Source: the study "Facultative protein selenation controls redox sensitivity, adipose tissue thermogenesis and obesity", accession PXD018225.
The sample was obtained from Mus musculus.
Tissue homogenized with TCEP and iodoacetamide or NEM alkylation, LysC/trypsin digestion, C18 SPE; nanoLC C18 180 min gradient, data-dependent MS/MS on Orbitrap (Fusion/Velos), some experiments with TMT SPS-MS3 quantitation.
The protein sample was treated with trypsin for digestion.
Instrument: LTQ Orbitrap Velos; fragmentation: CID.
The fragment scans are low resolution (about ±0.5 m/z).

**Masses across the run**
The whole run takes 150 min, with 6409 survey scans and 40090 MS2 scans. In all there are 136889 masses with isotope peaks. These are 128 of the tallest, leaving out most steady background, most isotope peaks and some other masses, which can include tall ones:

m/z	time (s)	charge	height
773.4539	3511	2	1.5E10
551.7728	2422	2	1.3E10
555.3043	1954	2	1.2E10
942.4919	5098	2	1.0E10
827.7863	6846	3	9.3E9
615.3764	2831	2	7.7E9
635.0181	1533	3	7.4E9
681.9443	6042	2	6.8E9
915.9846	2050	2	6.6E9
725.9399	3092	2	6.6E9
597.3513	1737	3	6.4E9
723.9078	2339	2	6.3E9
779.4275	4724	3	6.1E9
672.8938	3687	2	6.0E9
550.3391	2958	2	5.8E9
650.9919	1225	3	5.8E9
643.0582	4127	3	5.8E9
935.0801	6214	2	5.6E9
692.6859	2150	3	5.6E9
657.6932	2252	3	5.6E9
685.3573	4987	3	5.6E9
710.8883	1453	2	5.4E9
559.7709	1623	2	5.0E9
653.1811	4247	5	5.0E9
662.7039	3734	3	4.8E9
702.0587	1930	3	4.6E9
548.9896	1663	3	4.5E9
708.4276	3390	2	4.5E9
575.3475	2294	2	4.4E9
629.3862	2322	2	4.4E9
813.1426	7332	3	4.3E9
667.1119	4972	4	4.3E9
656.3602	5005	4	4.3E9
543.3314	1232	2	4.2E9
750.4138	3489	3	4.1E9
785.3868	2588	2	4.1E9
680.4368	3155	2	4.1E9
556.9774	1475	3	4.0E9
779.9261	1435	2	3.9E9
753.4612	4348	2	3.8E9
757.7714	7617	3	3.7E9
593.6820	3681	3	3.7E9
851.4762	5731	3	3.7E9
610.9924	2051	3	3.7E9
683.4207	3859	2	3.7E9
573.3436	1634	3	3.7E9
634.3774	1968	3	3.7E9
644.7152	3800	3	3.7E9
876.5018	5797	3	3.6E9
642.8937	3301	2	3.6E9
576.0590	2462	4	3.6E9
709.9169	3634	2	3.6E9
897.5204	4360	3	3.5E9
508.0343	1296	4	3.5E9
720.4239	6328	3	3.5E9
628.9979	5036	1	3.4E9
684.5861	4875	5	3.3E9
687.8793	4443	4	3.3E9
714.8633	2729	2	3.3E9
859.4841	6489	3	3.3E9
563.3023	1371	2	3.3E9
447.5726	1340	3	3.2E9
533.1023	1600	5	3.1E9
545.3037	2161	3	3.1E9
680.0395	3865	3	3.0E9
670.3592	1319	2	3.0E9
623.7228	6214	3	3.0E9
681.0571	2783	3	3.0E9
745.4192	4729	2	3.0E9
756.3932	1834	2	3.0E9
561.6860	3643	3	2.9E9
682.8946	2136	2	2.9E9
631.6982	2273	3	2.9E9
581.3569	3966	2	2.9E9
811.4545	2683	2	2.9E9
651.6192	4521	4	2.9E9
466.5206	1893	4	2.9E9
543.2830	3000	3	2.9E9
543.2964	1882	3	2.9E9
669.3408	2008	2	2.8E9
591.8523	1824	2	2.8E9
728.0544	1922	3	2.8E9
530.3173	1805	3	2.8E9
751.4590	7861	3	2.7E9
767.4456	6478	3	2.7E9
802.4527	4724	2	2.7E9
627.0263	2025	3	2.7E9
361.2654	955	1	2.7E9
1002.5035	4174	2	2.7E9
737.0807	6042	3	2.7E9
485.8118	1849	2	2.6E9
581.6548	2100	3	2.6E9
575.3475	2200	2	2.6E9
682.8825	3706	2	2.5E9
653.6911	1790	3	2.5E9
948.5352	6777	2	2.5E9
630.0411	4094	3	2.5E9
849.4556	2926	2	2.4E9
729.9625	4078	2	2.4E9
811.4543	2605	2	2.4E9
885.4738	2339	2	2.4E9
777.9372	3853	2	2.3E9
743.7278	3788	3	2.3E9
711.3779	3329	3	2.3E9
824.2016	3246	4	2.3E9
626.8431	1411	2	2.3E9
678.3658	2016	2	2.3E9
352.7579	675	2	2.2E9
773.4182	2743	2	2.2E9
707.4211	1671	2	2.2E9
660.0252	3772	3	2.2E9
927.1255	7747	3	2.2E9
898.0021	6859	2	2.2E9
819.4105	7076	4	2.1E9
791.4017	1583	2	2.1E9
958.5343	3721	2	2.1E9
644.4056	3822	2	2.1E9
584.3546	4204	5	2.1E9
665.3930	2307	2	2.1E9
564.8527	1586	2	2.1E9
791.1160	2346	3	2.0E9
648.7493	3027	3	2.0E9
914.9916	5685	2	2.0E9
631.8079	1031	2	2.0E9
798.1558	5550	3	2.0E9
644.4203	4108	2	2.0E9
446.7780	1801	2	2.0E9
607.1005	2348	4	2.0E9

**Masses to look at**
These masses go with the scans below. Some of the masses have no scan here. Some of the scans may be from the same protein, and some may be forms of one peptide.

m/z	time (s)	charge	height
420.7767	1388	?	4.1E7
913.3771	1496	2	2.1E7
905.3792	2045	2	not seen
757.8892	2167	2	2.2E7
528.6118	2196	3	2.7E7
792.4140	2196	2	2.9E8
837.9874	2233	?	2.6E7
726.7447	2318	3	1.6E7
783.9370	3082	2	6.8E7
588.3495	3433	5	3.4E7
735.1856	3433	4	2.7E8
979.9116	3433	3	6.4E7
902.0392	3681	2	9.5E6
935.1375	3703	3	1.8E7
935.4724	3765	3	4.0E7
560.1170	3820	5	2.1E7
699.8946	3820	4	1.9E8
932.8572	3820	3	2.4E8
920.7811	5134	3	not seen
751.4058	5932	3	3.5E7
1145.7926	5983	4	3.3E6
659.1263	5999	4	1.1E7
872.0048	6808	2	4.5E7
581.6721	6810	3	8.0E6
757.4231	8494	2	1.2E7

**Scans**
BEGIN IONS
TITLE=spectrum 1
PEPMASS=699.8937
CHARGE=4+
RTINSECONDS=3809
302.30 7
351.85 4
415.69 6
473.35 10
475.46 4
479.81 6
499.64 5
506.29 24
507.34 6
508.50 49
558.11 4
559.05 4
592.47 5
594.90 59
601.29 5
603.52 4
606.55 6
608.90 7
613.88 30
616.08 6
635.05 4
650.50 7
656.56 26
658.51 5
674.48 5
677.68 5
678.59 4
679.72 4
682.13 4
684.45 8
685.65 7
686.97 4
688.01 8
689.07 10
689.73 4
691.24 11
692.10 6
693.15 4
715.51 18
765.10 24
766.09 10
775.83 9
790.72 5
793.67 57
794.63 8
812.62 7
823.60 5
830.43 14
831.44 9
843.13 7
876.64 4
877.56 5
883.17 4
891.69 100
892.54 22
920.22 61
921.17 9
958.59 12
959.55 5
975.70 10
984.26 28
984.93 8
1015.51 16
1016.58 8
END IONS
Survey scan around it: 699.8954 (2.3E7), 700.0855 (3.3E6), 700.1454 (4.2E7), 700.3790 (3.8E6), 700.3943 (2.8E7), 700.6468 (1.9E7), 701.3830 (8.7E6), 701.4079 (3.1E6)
Marked peaks: y15^2 = 891.69, y16^2 = 920.22, y15^3 = 594.90, y13^2 = 793.67, b7^2 = 508.50, y16^3 = 613.88, y17^2 = 984.26, y17^3 = 656.56, b2 = 506.29, y12^2 = 765.10, y11^2 = 715.51, b7 = 1015.51, b5 = 830.43, b6 = 958.59, y2 = 473.35, b5 M+1 = 831.44, b7 M+1 = 1016.58, y14^2 = 843.13, b2 M+1 = 507.34, y6-H2O = 877.56, b6 M+1 = 959.55
Top hit: [TMT6plex]-YIPVQQGPVGVNVTYGGDHIPK[TMT6plex]
Assignment confidence: 0.99
Lower-ranked matches: -
Source protein: Filamin-A (Flna, Q8BTM8)

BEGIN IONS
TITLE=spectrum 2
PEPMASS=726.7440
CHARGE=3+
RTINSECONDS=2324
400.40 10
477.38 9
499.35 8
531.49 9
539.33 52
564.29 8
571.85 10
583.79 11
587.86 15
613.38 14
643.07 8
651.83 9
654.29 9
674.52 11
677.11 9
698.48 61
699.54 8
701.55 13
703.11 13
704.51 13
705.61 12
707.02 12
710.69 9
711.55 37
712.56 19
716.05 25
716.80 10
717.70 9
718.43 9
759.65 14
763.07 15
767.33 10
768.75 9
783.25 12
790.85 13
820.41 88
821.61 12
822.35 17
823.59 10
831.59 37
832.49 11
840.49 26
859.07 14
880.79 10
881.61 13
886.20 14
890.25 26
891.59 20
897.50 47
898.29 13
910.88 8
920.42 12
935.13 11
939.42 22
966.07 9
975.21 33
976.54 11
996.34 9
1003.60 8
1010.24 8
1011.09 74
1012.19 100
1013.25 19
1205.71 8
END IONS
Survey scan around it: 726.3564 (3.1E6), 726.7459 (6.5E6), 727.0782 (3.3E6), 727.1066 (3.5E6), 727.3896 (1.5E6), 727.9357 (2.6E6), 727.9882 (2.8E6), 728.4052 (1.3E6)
Marked peaks: b10^2 = 820.41, b8^2 = 698.48, y2 = 539.33, y9-H2O^2 = 831.59, y10^2 = 890.25, y9^2 = 840.49, y11^2 = 939.42, b9^2 = 763.07, y8^2 = 790.85, y4 = 783.25, b2 = 400.40, y3 = 654.29, y7^2 = 677.11, b3 = 499.35
Top hit: [TMT6plex]-AVVVC[Nethylmaleimide]PK[TMT6plex]DEDYK[TMT6plex]
Assignment confidence: 0.99
Lower-ranked matches: -
Source protein: Heterogeneous nuclear ribonucleoprotein U (Hnrnpu, Q8VEK3)

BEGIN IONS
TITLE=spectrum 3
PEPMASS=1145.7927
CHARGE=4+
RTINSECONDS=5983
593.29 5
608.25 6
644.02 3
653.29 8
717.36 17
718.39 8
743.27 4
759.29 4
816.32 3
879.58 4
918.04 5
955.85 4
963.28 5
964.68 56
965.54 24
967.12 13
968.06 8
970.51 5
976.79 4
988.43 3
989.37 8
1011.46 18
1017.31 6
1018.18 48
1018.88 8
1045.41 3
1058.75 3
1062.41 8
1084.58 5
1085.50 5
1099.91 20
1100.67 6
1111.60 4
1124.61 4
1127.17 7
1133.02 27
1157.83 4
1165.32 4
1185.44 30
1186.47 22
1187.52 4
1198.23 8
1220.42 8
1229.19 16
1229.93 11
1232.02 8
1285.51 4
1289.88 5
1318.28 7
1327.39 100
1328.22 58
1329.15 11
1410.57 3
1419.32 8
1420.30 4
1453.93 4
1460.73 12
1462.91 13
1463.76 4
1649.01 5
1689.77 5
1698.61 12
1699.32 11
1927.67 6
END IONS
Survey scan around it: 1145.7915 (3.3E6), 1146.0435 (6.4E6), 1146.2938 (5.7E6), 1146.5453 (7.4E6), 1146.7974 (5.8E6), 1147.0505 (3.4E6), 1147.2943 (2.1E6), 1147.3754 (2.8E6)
Marked peaks: b22^2 = 1327.39, y17^2 = 964.68, b16^2 = 1018.18, y10 = 1185.44, y10 M+1 = 1186.47, b17^2 = 1099.91, b20^2 = 1229.19, b25^2 = 1462.91, b29^2 = 1698.61, b24^2 = 1419.32, y8 = 989.37, y19^2 or y29^3 = 1062.41, b22-H2O^2 = 1318.28, b14^2 = 918.04, b28^2 = 1649.01, b7 = 1111.60, y6 = 759.29
Top hit: [TMT6plex]-VEYTPYEEGVHSVDVTYDGSPVPSSPFQVPVTEGC[Nethylmaleimide]DPSR
Assignment confidence: 0.90
Lower-ranked matches: -
Source protein: Filamin-A (Flna, Q8BTM8)

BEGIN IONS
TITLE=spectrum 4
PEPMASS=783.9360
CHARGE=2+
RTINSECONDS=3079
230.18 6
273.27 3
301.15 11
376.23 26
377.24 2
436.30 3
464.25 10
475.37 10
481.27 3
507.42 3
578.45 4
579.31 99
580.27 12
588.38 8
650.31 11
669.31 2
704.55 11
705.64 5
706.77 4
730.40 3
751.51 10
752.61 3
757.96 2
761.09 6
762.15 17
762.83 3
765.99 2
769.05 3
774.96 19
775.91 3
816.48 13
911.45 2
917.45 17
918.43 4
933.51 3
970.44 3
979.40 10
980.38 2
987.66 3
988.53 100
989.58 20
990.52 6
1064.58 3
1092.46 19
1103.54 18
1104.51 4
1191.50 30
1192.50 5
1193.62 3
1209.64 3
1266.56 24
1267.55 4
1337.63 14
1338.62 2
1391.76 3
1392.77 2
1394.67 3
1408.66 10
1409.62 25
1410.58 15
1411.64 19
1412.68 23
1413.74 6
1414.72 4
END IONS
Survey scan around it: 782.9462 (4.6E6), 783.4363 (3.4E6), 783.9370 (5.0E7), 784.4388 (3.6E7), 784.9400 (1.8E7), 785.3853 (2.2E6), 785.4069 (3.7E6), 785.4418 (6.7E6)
Marked peaks: y6 = 988.53, b3 = 579.31, b8 = 1191.50, y1 = 376.23, y8 = 1266.56, y6 M+1 = 989.58, b7 = 1092.46, prec-H2O^2 = 774.96, y7 = 1103.54, y5 = 917.45, y4 = 816.48, b3 M+1 = 580.27, b4 = 650.31, b1 = 301.15, b2 = 464.25, y2 = 475.37, b5 = 751.51, b6 = 979.40, y3 = 588.38, b8 M+1 = 1192.50, y7 M+1 = 1104.51, y8 M+1 = 1267.55, y5 M+1 = 918.43, a1 = 273.27, b5 M+1 = 752.61, y6-H2O = 970.44, a2 = 436.30, a7 = 1064.58, y1 M+1 = 377.24, b6 M+1 = 980.38
Top hit: [TMT6plex]-AYDATC[Nethylmaleimide]LVK[TMT6plex]
Assignment confidence: 0.99
Lower-ranked matches: -
Source protein: S-formylglutathione hydrolase (Esd, Q9R0P3)

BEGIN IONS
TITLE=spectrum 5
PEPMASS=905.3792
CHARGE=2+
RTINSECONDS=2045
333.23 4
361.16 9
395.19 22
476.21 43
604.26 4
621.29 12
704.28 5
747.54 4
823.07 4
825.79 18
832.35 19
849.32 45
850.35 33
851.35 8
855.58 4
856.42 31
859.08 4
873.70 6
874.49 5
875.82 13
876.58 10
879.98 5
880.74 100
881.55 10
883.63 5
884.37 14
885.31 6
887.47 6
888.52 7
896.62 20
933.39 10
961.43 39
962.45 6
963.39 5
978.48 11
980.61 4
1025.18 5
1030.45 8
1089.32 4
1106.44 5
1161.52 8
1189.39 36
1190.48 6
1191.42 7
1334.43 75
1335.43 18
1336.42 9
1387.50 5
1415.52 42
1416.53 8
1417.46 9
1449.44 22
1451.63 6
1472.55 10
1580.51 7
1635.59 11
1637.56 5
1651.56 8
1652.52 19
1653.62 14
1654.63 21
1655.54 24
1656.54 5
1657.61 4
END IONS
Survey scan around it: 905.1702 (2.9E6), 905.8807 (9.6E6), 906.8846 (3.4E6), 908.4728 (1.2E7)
Marked peaks: y9 = 1334.43, y6 = 849.32, b2 = 476.21, b8 = 1415.52, b5 = 961.43, b6 = 1189.39, y3 = 395.19, y10 = 1449.44, prec-H2O^2 = 896.62, b4 = 832.35, y9 M+1 = 1335.43, y5 = 621.29, y7 = 978.48, b10 = 1635.59, b9 = 1472.55, a5 = 933.39, b1 = 361.16, b8 M+1 = 1416.53, a6 = 1161.52, b6 M+1 = 1190.48, b5 M+1 = 962.45, b3 = 704.28, a8 = 1387.50, y8 = 1106.44, y5-NH3 = 604.26, a1 = 333.23, y8-NH3 = 1089.32
Top hit: [TMT6plex]-MDC[Nethylmaleimide]QEC[Nethylmaleimide]PEGYR
Assignment confidence: 0.99
Lower-ranked matches: -
Source protein: Filamin-A (Flna, Q8BTM8)

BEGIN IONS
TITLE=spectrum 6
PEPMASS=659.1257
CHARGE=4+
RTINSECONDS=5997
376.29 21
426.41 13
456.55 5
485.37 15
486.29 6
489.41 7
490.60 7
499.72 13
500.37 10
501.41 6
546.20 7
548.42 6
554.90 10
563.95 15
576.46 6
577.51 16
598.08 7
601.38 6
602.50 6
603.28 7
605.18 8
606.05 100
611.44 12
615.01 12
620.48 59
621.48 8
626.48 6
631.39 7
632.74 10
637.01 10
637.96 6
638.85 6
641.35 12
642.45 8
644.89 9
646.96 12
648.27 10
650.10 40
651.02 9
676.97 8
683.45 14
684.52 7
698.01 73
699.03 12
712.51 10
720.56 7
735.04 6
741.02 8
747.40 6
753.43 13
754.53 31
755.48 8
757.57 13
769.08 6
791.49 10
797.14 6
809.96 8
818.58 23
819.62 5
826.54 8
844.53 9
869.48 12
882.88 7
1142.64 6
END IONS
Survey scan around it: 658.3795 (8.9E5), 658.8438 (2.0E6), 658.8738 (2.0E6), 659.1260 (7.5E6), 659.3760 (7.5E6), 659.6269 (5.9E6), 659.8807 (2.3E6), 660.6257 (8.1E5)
Marked peaks: y9^2 = 606.05, y11^2 = 698.01, b9^2 = 620.48, y12^2 = 754.53, y13^2 = 818.58, y1 = 376.29, y8^2 = 577.51, b3 = 485.37, b5 = 683.45, b6 = 869.48, b10-H2O^2 = 646.96, b11^2 = 712.51, b5 M+1 = 684.52, y3 = 576.46, b3 M+1 = 486.29
Top hit: [TMT6plex]-ALAPTWEQLALGLEHSE[Dehydrated]TVK[TMT6plex]
Assignment confidence: 0.40
Lower-ranked matches: [TMT6plex]-ALAPTWEQLALGLEHS[Dehydrated]ETVK[TMT6plex] (prob. 0.35); [TMT6plex]-ALAPTWEQLALGLE[Dehydrated]HSETVK[TMT6plex] (prob. 0.10)
Source protein: Thioredoxin domain-containing protein 5 (Txndc5, Q91W90)

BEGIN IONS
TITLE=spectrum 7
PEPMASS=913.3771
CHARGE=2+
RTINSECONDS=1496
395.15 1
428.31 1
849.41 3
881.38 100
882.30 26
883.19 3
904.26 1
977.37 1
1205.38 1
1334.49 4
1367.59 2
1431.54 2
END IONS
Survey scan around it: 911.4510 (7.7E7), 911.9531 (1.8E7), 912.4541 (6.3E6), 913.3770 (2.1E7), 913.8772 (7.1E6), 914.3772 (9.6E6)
Relative to scan 5, this peptide measures about 16.00 Da heavier. Shared peaks include scan 5's y3, y6 and y9. Shifted by that mass: that scan's b5 to 977.37, b6 to 1205.38.
Marked peaks: y9 = 1334.49, y6 = 849.41, y3 = 395.15, b6 = 1205.38, b5 = 977.37
Top hit: [TMT6plex]-M[Oxidation]DC[Nethylmaleimide]QEC[Nethylmaleimide]PEGYR
Assignment confidence: 0.90
Lower-ranked matches: -
Source protein: Filamin-A (Flna, Q8BTM8)

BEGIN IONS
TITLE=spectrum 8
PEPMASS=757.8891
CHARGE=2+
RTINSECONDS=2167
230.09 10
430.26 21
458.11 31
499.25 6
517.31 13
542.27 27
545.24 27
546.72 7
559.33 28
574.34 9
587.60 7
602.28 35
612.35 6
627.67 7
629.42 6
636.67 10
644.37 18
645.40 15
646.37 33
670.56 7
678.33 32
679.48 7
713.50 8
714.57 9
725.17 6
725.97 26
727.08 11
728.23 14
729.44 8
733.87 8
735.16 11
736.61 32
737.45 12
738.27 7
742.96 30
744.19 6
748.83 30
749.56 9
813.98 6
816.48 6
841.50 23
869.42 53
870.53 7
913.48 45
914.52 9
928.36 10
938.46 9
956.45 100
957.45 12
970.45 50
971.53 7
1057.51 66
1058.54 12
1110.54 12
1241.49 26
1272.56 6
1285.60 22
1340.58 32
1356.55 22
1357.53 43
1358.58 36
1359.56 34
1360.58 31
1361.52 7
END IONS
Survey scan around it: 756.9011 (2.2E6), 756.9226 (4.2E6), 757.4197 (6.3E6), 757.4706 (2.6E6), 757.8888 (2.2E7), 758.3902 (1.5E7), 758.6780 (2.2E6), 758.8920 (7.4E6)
Marked peaks: b7 = 956.45, y11 = 1057.51, b6 = 869.42, y10 = 970.45, y9 = 913.48, b3 = 602.28, y6 = 646.37, b11 = 1340.58, b1 = 458.11, prec-H2O^2 = 748.83, y5 = 559.33, y5-NH3 = 542.27, b2 = 545.24, b10 = 1241.49, a1 = 430.26, a2 = 517.31, b9 = 1110.54, y11 M+1 = 1058.54, b7 M+1 = 957.45, b7-H2O = 938.46, a3 = 574.34, y9 M+1 = 914.52, b6 M+1 = 870.53, y10 M+1 = 971.53, y6-NH3 = 629.42, y8 = 816.48
Top hit: [TMT6plex]-C[Nethylmaleimide]SGPGLSPGMVR
Assignment confidence: 0.99
Lower-ranked matches: -
Source protein: Filamin-A (Flna, Q8BTM8)

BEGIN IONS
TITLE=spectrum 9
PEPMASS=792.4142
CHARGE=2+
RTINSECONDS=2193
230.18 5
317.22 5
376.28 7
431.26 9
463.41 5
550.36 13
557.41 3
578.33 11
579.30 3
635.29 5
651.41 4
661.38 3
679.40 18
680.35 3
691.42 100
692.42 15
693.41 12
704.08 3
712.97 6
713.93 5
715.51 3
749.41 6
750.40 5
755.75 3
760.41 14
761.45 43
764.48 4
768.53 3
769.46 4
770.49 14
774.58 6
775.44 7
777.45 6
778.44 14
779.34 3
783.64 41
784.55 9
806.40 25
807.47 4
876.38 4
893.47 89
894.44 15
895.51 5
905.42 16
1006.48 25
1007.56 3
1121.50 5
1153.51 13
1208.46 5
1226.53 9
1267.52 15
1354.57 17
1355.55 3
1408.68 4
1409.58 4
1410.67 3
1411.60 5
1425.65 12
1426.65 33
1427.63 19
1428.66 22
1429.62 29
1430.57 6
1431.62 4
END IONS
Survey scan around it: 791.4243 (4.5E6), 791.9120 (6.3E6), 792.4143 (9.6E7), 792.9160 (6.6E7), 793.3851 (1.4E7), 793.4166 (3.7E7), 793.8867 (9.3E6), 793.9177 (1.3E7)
Marked peaks: y3 = 691.42, b6 = 893.47, b5-NH3 = 761.45, prec-H2O^2 = 783.64, y6 = 1006.48, y4 = 806.40, b4 = 679.40, y5 = 905.42, y3 M+1 = 692.42, y8 = 1267.52, b6 M+1 = 894.44, b5 = 778.44, b5-H2O = 760.41, y7 = 1153.51, a3 = 550.36, b3 = 578.33, b2 = 431.26, y1 = 376.28, b8 = 1208.46, y2 = 463.41, b7 = 1121.50, b1 = 317.22, b6-NH3 = 876.38, a4 = 651.41, y4 M+1 = 807.47, y6 M+1 = 1007.56, b4-H2O = 661.38, b4 M+1 = 680.35, b3 M+1 = 579.30, b5 M+1 = 779.34
Top hit: [TMT6plex]-SNFTVDC[Nethylmaleimide]SK[TMT6plex]
Assignment confidence: 0.98
Lower-ranked matches: -
Source protein: Filamin-A (Flna, Q8BTM8)

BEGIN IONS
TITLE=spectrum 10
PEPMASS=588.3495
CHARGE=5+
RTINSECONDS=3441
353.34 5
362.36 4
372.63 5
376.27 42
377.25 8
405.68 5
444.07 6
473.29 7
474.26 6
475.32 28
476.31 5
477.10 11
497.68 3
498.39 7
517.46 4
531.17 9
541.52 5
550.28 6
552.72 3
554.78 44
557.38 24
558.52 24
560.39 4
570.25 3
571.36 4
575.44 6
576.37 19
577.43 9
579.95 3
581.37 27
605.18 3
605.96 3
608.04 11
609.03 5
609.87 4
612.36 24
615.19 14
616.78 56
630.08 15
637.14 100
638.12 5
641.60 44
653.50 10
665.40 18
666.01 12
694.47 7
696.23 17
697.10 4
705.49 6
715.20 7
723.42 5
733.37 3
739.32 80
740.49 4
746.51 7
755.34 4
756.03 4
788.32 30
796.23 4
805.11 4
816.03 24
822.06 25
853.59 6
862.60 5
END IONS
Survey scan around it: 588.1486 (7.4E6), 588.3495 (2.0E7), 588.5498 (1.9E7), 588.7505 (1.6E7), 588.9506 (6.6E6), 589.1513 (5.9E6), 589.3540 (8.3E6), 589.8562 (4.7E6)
Marked peaks: b15^3 = 739.32, y1 = 376.27, b16^3 = 788.32, y2 = 475.32, b17^3 = 822.06, y3 = 576.37, b9^2 = 665.40, b14^3 = 696.23, b12^3 = 615.19, b8^2 = 608.04, b13^3 = 653.50, y3 M+1 = 577.43, y1 M+1 = 377.25, b3 = 473.29, y4 = 723.42, y2 M+1 = 476.31
Top hit: [TMT6plex]-VSGLGDK[TMT6plex]VDVGK[TMT6plex]DQEFTVK[TMT6plex]
Assignment confidence: 0.99
Lower-ranked matches: -
Source protein: Filamin-A (Flna, Q8BTM8)

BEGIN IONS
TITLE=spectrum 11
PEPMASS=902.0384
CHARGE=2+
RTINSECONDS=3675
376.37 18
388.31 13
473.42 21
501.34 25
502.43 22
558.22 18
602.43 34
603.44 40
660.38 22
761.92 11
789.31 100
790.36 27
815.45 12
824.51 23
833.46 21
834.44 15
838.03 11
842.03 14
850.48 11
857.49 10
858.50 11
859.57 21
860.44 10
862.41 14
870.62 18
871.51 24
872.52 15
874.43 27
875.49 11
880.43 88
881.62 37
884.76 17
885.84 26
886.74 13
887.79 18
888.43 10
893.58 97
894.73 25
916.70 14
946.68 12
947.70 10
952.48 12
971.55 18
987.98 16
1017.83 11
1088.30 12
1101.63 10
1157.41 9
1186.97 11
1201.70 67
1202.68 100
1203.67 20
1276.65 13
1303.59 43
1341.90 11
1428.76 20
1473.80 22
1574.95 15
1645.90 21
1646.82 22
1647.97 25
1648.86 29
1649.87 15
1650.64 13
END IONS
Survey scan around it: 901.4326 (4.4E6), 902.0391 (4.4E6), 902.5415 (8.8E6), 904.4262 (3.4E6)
Marked peaks: y9 = 1201.70, y3 = 603.44, b4 = 602.43, b3 = 501.34, y5 = 833.46, a3 = 473.42, y1 = 376.37, b2 = 388.31, y6 = 946.68, b7 = 857.49
Top hit: [TMT6plex]-TGLTPSAITENLK[TMT6plex]
Assignment confidence: 0.99
Lower-ranked matches: -
Source protein: ATPase PAAT (Paat, Q9D2Q3)

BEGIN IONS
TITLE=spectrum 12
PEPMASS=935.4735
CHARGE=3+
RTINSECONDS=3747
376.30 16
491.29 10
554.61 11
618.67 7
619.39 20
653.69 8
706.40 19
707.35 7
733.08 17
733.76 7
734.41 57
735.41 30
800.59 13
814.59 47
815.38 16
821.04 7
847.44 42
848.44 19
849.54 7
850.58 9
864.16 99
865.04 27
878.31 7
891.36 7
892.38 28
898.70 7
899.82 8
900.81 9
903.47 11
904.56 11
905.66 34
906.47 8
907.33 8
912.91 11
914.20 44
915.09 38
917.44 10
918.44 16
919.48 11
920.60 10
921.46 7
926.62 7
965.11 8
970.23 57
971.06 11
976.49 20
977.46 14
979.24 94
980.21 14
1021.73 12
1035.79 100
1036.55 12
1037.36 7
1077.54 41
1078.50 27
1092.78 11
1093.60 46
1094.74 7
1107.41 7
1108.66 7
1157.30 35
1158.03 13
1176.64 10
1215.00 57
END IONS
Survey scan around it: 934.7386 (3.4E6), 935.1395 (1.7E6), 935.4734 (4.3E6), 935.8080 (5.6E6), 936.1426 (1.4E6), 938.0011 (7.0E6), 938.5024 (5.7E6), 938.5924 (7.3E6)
Marked peaks: b16^2 = 1035.79, b13^2 = 864.16, b15^2 = 979.24, y4 = 734.41, y13^2 = 970.23, b19^2 = 1215.00, b12^2 = 814.59, b14^2 = 914.20, y5 = 847.44, y7 = 1077.54, b18^2 = 1157.30, b14-H2O^2 = 905.66, y4 M+1 = 735.41, y7 M+1 = 1078.50, y6 = 976.49, y3 = 619.39, y5 M+1 = 848.44, b11^2 = 733.08, y1 = 376.30, y6 M+1 = 977.46, y12-H2O^2 = 904.56, y2 = 491.29, y8 = 1176.64, b10^2 = 618.67
Top hit: [TMT6plex]-VHSPSGALEEC[Nethylmaleimide]YVTEIDQDK[TMT6plex] with an M+1 precursor
Assignment confidence: 0.99
Lower-ranked matches: -
Source protein: Filamin-A (Flna, Q8BTM8)

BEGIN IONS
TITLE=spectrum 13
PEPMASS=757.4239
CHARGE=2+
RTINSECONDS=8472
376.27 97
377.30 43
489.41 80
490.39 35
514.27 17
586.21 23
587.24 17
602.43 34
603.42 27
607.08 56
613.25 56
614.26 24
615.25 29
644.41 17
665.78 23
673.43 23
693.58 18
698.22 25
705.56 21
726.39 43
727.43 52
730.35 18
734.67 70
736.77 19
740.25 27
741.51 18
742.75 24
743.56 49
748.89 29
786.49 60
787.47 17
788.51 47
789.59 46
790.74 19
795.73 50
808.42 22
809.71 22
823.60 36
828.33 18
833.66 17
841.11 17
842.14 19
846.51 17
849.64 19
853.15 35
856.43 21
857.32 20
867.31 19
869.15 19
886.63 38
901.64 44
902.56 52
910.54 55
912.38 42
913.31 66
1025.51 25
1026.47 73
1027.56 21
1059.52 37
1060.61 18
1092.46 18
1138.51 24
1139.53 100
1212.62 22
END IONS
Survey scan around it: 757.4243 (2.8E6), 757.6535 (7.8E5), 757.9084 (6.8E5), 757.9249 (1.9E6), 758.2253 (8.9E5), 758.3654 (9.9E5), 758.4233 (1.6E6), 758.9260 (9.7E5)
Marked peaks: y1 = 376.27, y2 = 489.41, b5 = 613.25, y5 = 788.51, y6 = 901.64, b6 = 726.39, b8 = 912.38, y2 M+1 = 490.39, y3 = 602.43, b9 = 1025.51, b10 = 1138.51, b5 M+1 = 614.26, y4 = 673.43, b4 = 514.27
Top hit: C[Nethylmaleimide]GPMVLDALIK[TMT6plex]
Assignment confidence: 0.99
Lower-ranked matches: -
Source protein: Succinate dehydrogenase [ubiquinone] iron-sulfur subunit, mitochondrial (Sdhb, Q9CQA3)

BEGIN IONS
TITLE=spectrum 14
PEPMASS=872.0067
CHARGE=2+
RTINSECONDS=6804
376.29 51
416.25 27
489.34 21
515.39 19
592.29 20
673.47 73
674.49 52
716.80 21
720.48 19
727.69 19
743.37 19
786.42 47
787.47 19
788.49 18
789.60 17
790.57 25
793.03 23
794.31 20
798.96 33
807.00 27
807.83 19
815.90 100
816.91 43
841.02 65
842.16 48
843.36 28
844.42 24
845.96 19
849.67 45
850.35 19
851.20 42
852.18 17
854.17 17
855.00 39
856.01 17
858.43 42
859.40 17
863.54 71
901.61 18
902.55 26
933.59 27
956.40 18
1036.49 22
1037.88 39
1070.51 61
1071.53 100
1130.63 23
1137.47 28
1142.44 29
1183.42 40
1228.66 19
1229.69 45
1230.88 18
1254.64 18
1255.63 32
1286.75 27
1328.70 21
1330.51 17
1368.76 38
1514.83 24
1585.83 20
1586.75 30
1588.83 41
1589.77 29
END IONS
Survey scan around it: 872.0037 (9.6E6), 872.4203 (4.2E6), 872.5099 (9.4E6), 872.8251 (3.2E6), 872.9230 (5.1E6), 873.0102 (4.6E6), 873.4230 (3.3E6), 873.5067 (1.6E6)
Compared with scan 13, this peptide measures about 229.17 Da heavier. Recurring here: that scan's y1, y2, y4 and y6. Shifted by that mass: that scan's b4 to 743.37, b9 to 1254.64.
Marked peaks: y4 = 673.47, b7 = 1070.51, y1 = 376.29, y2 = 489.34, b2 = 515.39, b4 = 743.37, y9 = 1228.66, y6 = 901.61, b9 = 1254.64
Top hit: [TMT6plex]-C[Nethylmaleimide]GPMVLDALIK[TMT6plex]
Assignment confidence: 0.99
Lower-ranked matches: -
Source protein: Succinate dehydrogenase [ubiquinone] iron-sulfur subunit, mitochondrial (Sdhb, Q9CQA3)

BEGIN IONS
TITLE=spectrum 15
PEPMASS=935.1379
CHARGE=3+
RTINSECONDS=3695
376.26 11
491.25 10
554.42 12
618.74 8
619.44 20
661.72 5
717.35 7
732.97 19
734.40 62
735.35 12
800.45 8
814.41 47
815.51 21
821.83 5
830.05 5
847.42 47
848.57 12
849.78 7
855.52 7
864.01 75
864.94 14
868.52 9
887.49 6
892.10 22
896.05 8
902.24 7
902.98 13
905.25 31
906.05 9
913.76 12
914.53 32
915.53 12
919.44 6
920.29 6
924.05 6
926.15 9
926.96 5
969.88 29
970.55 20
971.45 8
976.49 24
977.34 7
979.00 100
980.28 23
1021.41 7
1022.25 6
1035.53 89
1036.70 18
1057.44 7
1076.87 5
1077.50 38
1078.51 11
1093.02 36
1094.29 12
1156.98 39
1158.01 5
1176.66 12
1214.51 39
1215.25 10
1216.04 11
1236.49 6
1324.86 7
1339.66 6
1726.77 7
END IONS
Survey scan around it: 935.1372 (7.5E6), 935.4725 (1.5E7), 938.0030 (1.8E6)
Marked peaks: b15^2 = 979.00, b16^2 = 1035.53, b13^2 = 864.01, y4 = 734.40, b12^2 = 814.41, y5 = 847.42, b18^2 = 1156.98, b19^2 = 1214.51, y7 or y16^2 = 1077.50, b17^2 = 1093.02, b14^2 = 914.53, y13^2 or b15-H2O^2 = 969.88, y6 = 976.49, y3 = 619.44, b11^2 = 732.97, y4 M+1 = 735.35, y5 M+1 = 848.57, b9^2 = 554.42, y12^2 = 913.76, y8 = 1176.66, y1 = 376.26, y2 = 491.25, b10^2 = 618.74, b13 = 1726.77, y6 M+1 = 977.34, y4-NH3 = 717.35, y9 = 1339.66, b10 = 1236.49
Top hit: [TMT6plex]-VHSPSGALEEC[Nethylmaleimide]YVTEIDQDK[TMT6plex]
Assignment confidence: 0.99
Lower-ranked matches: -
Source protein: Filamin-A (Flna, Q8BTM8)

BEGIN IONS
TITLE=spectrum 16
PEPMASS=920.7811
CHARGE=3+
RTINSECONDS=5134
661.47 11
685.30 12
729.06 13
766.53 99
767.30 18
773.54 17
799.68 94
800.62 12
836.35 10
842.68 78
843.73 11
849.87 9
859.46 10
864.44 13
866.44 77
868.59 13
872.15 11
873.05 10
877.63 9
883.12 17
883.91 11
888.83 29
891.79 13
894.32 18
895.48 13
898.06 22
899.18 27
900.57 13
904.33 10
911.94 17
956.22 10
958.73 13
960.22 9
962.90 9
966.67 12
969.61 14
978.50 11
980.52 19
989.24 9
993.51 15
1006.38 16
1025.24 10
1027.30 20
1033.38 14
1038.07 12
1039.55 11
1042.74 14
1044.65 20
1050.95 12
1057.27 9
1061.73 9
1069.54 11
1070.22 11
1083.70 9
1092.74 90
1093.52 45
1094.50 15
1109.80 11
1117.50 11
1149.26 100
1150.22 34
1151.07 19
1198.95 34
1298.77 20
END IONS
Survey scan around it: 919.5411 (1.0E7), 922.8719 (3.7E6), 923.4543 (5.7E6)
Marked peaks: b23^2 = 1198.95, b18^2 = 980.52, y10 = 900.57, b9-H2O = 1069.54
Top hit: [TMT6plex]-VEEP[Oxidation]GGTATTQPTAMAATGPQGPGTGE with an M+2 precursor
Assignment confidence: 0.50
Lower-ranked matches: -
Source protein: Forkhead box protein K1 (Foxk1, P42128), if the peptide is right

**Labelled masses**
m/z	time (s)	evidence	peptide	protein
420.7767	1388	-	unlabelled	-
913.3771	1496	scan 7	[TMT6plex]-M[Oxidation]DC[Nethylmaleimide]QEC[Nethylmaleimide]PEGYR	Flna
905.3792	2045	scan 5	[TMT6plex]-MDC[Nethylmaleimide]QEC[Nethylmaleimide]PEGYR	Flna
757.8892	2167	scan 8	[TMT6plex]-C[Nethylmaleimide]SGPGLSPGMVR	Flna
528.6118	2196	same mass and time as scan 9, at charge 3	[TMT6plex]-SNFTVDC[Nethylmaleimide]SK[TMT6plex]	Flna
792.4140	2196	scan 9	[TMT6plex]-SNFTVDC[Nethylmaleimide]SK[TMT6plex]	Flna
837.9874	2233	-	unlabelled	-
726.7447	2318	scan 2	[TMT6plex]-AVVVC[Nethylmaleimide]PK[TMT6plex]DEDYK[TMT6plex]	Hnrnpu
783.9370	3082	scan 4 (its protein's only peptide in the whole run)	[TMT6plex]-AYDATC[Nethylmaleimide]LVK[TMT6plex]	Esd (rests on one peptide)
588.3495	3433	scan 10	[TMT6plex]-VSGLGDK[TMT6plex]VDVGK[TMT6plex]DQEFTVK[TMT6plex]	Flna
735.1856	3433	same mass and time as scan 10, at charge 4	[TMT6plex]-VSGLGDK[TMT6plex]VDVGK[TMT6plex]DQEFTVK[TMT6plex]	Flna
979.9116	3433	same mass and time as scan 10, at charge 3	[TMT6plex]-VSGLGDK[TMT6plex]VDVGK[TMT6plex]DQEFTVK[TMT6plex]	Flna
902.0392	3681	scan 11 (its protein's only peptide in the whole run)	[TMT6plex]-TGLTPSAITENLK[TMT6plex]	Paat (rests on one peptide)
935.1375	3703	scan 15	[TMT6plex]-VHSPSGALEEC[Nethylmaleimide]YVTEIDQDK[TMT6plex]	Flna
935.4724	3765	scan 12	[TMT6plex]-VHSPSGALEEC[Nethylmaleimide]YVTEIDQDK[TMT6plex] with an M+1 precursor	Flna
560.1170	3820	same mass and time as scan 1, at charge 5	[TMT6plex]-YIPVQQGPVGVNVTYGGDHIPK[TMT6plex]	Flna
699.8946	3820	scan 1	[TMT6plex]-YIPVQQGPVGVNVTYGGDHIPK[TMT6plex]	Flna
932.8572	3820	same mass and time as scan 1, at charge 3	[TMT6plex]-YIPVQQGPVGVNVTYGGDHIPK[TMT6plex]	Flna
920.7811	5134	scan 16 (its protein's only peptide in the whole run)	[TMT6plex]-VEEP[Oxidation]GGTATTQPTAMAATGPQGPGTGE with an M+2 precursor (only a guess)	Foxk1, if the peptide is right (rests on one peptide)
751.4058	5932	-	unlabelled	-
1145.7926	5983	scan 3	[TMT6plex]-VEYTPYEEGVHSVDVTYDGSPVPSSPFQVPVTEGC[Nethylmaleimide]DPSR	Flna
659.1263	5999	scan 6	[TMT6plex]-ALAPTWEQLALGLEHSE[Dehydrated]TVK[TMT6plex] (site uncertain)	Txndc5
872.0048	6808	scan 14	[TMT6plex]-C[Nethylmaleimide]GPMVLDALIK[TMT6plex]	Sdhb
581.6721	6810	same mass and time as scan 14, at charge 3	[TMT6plex]-C[Nethylmaleimide]GPMVLDALIK[TMT6plex]	Sdhb
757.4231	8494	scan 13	C[Nethylmaleimide]GPMVLDALIK[TMT6plex]	Sdhb

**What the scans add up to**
- Scans 1, 3, 5, 7, 8, 9, 10, 12 and 15: 7 peptides of Filamin-A (Flna, Q8BTM8). These scans cover residues 937-958, 976-994, 1319-1357, 1453-1464, 2368-2387, 2474-2484 and 2576-2584 of its 2647 residues.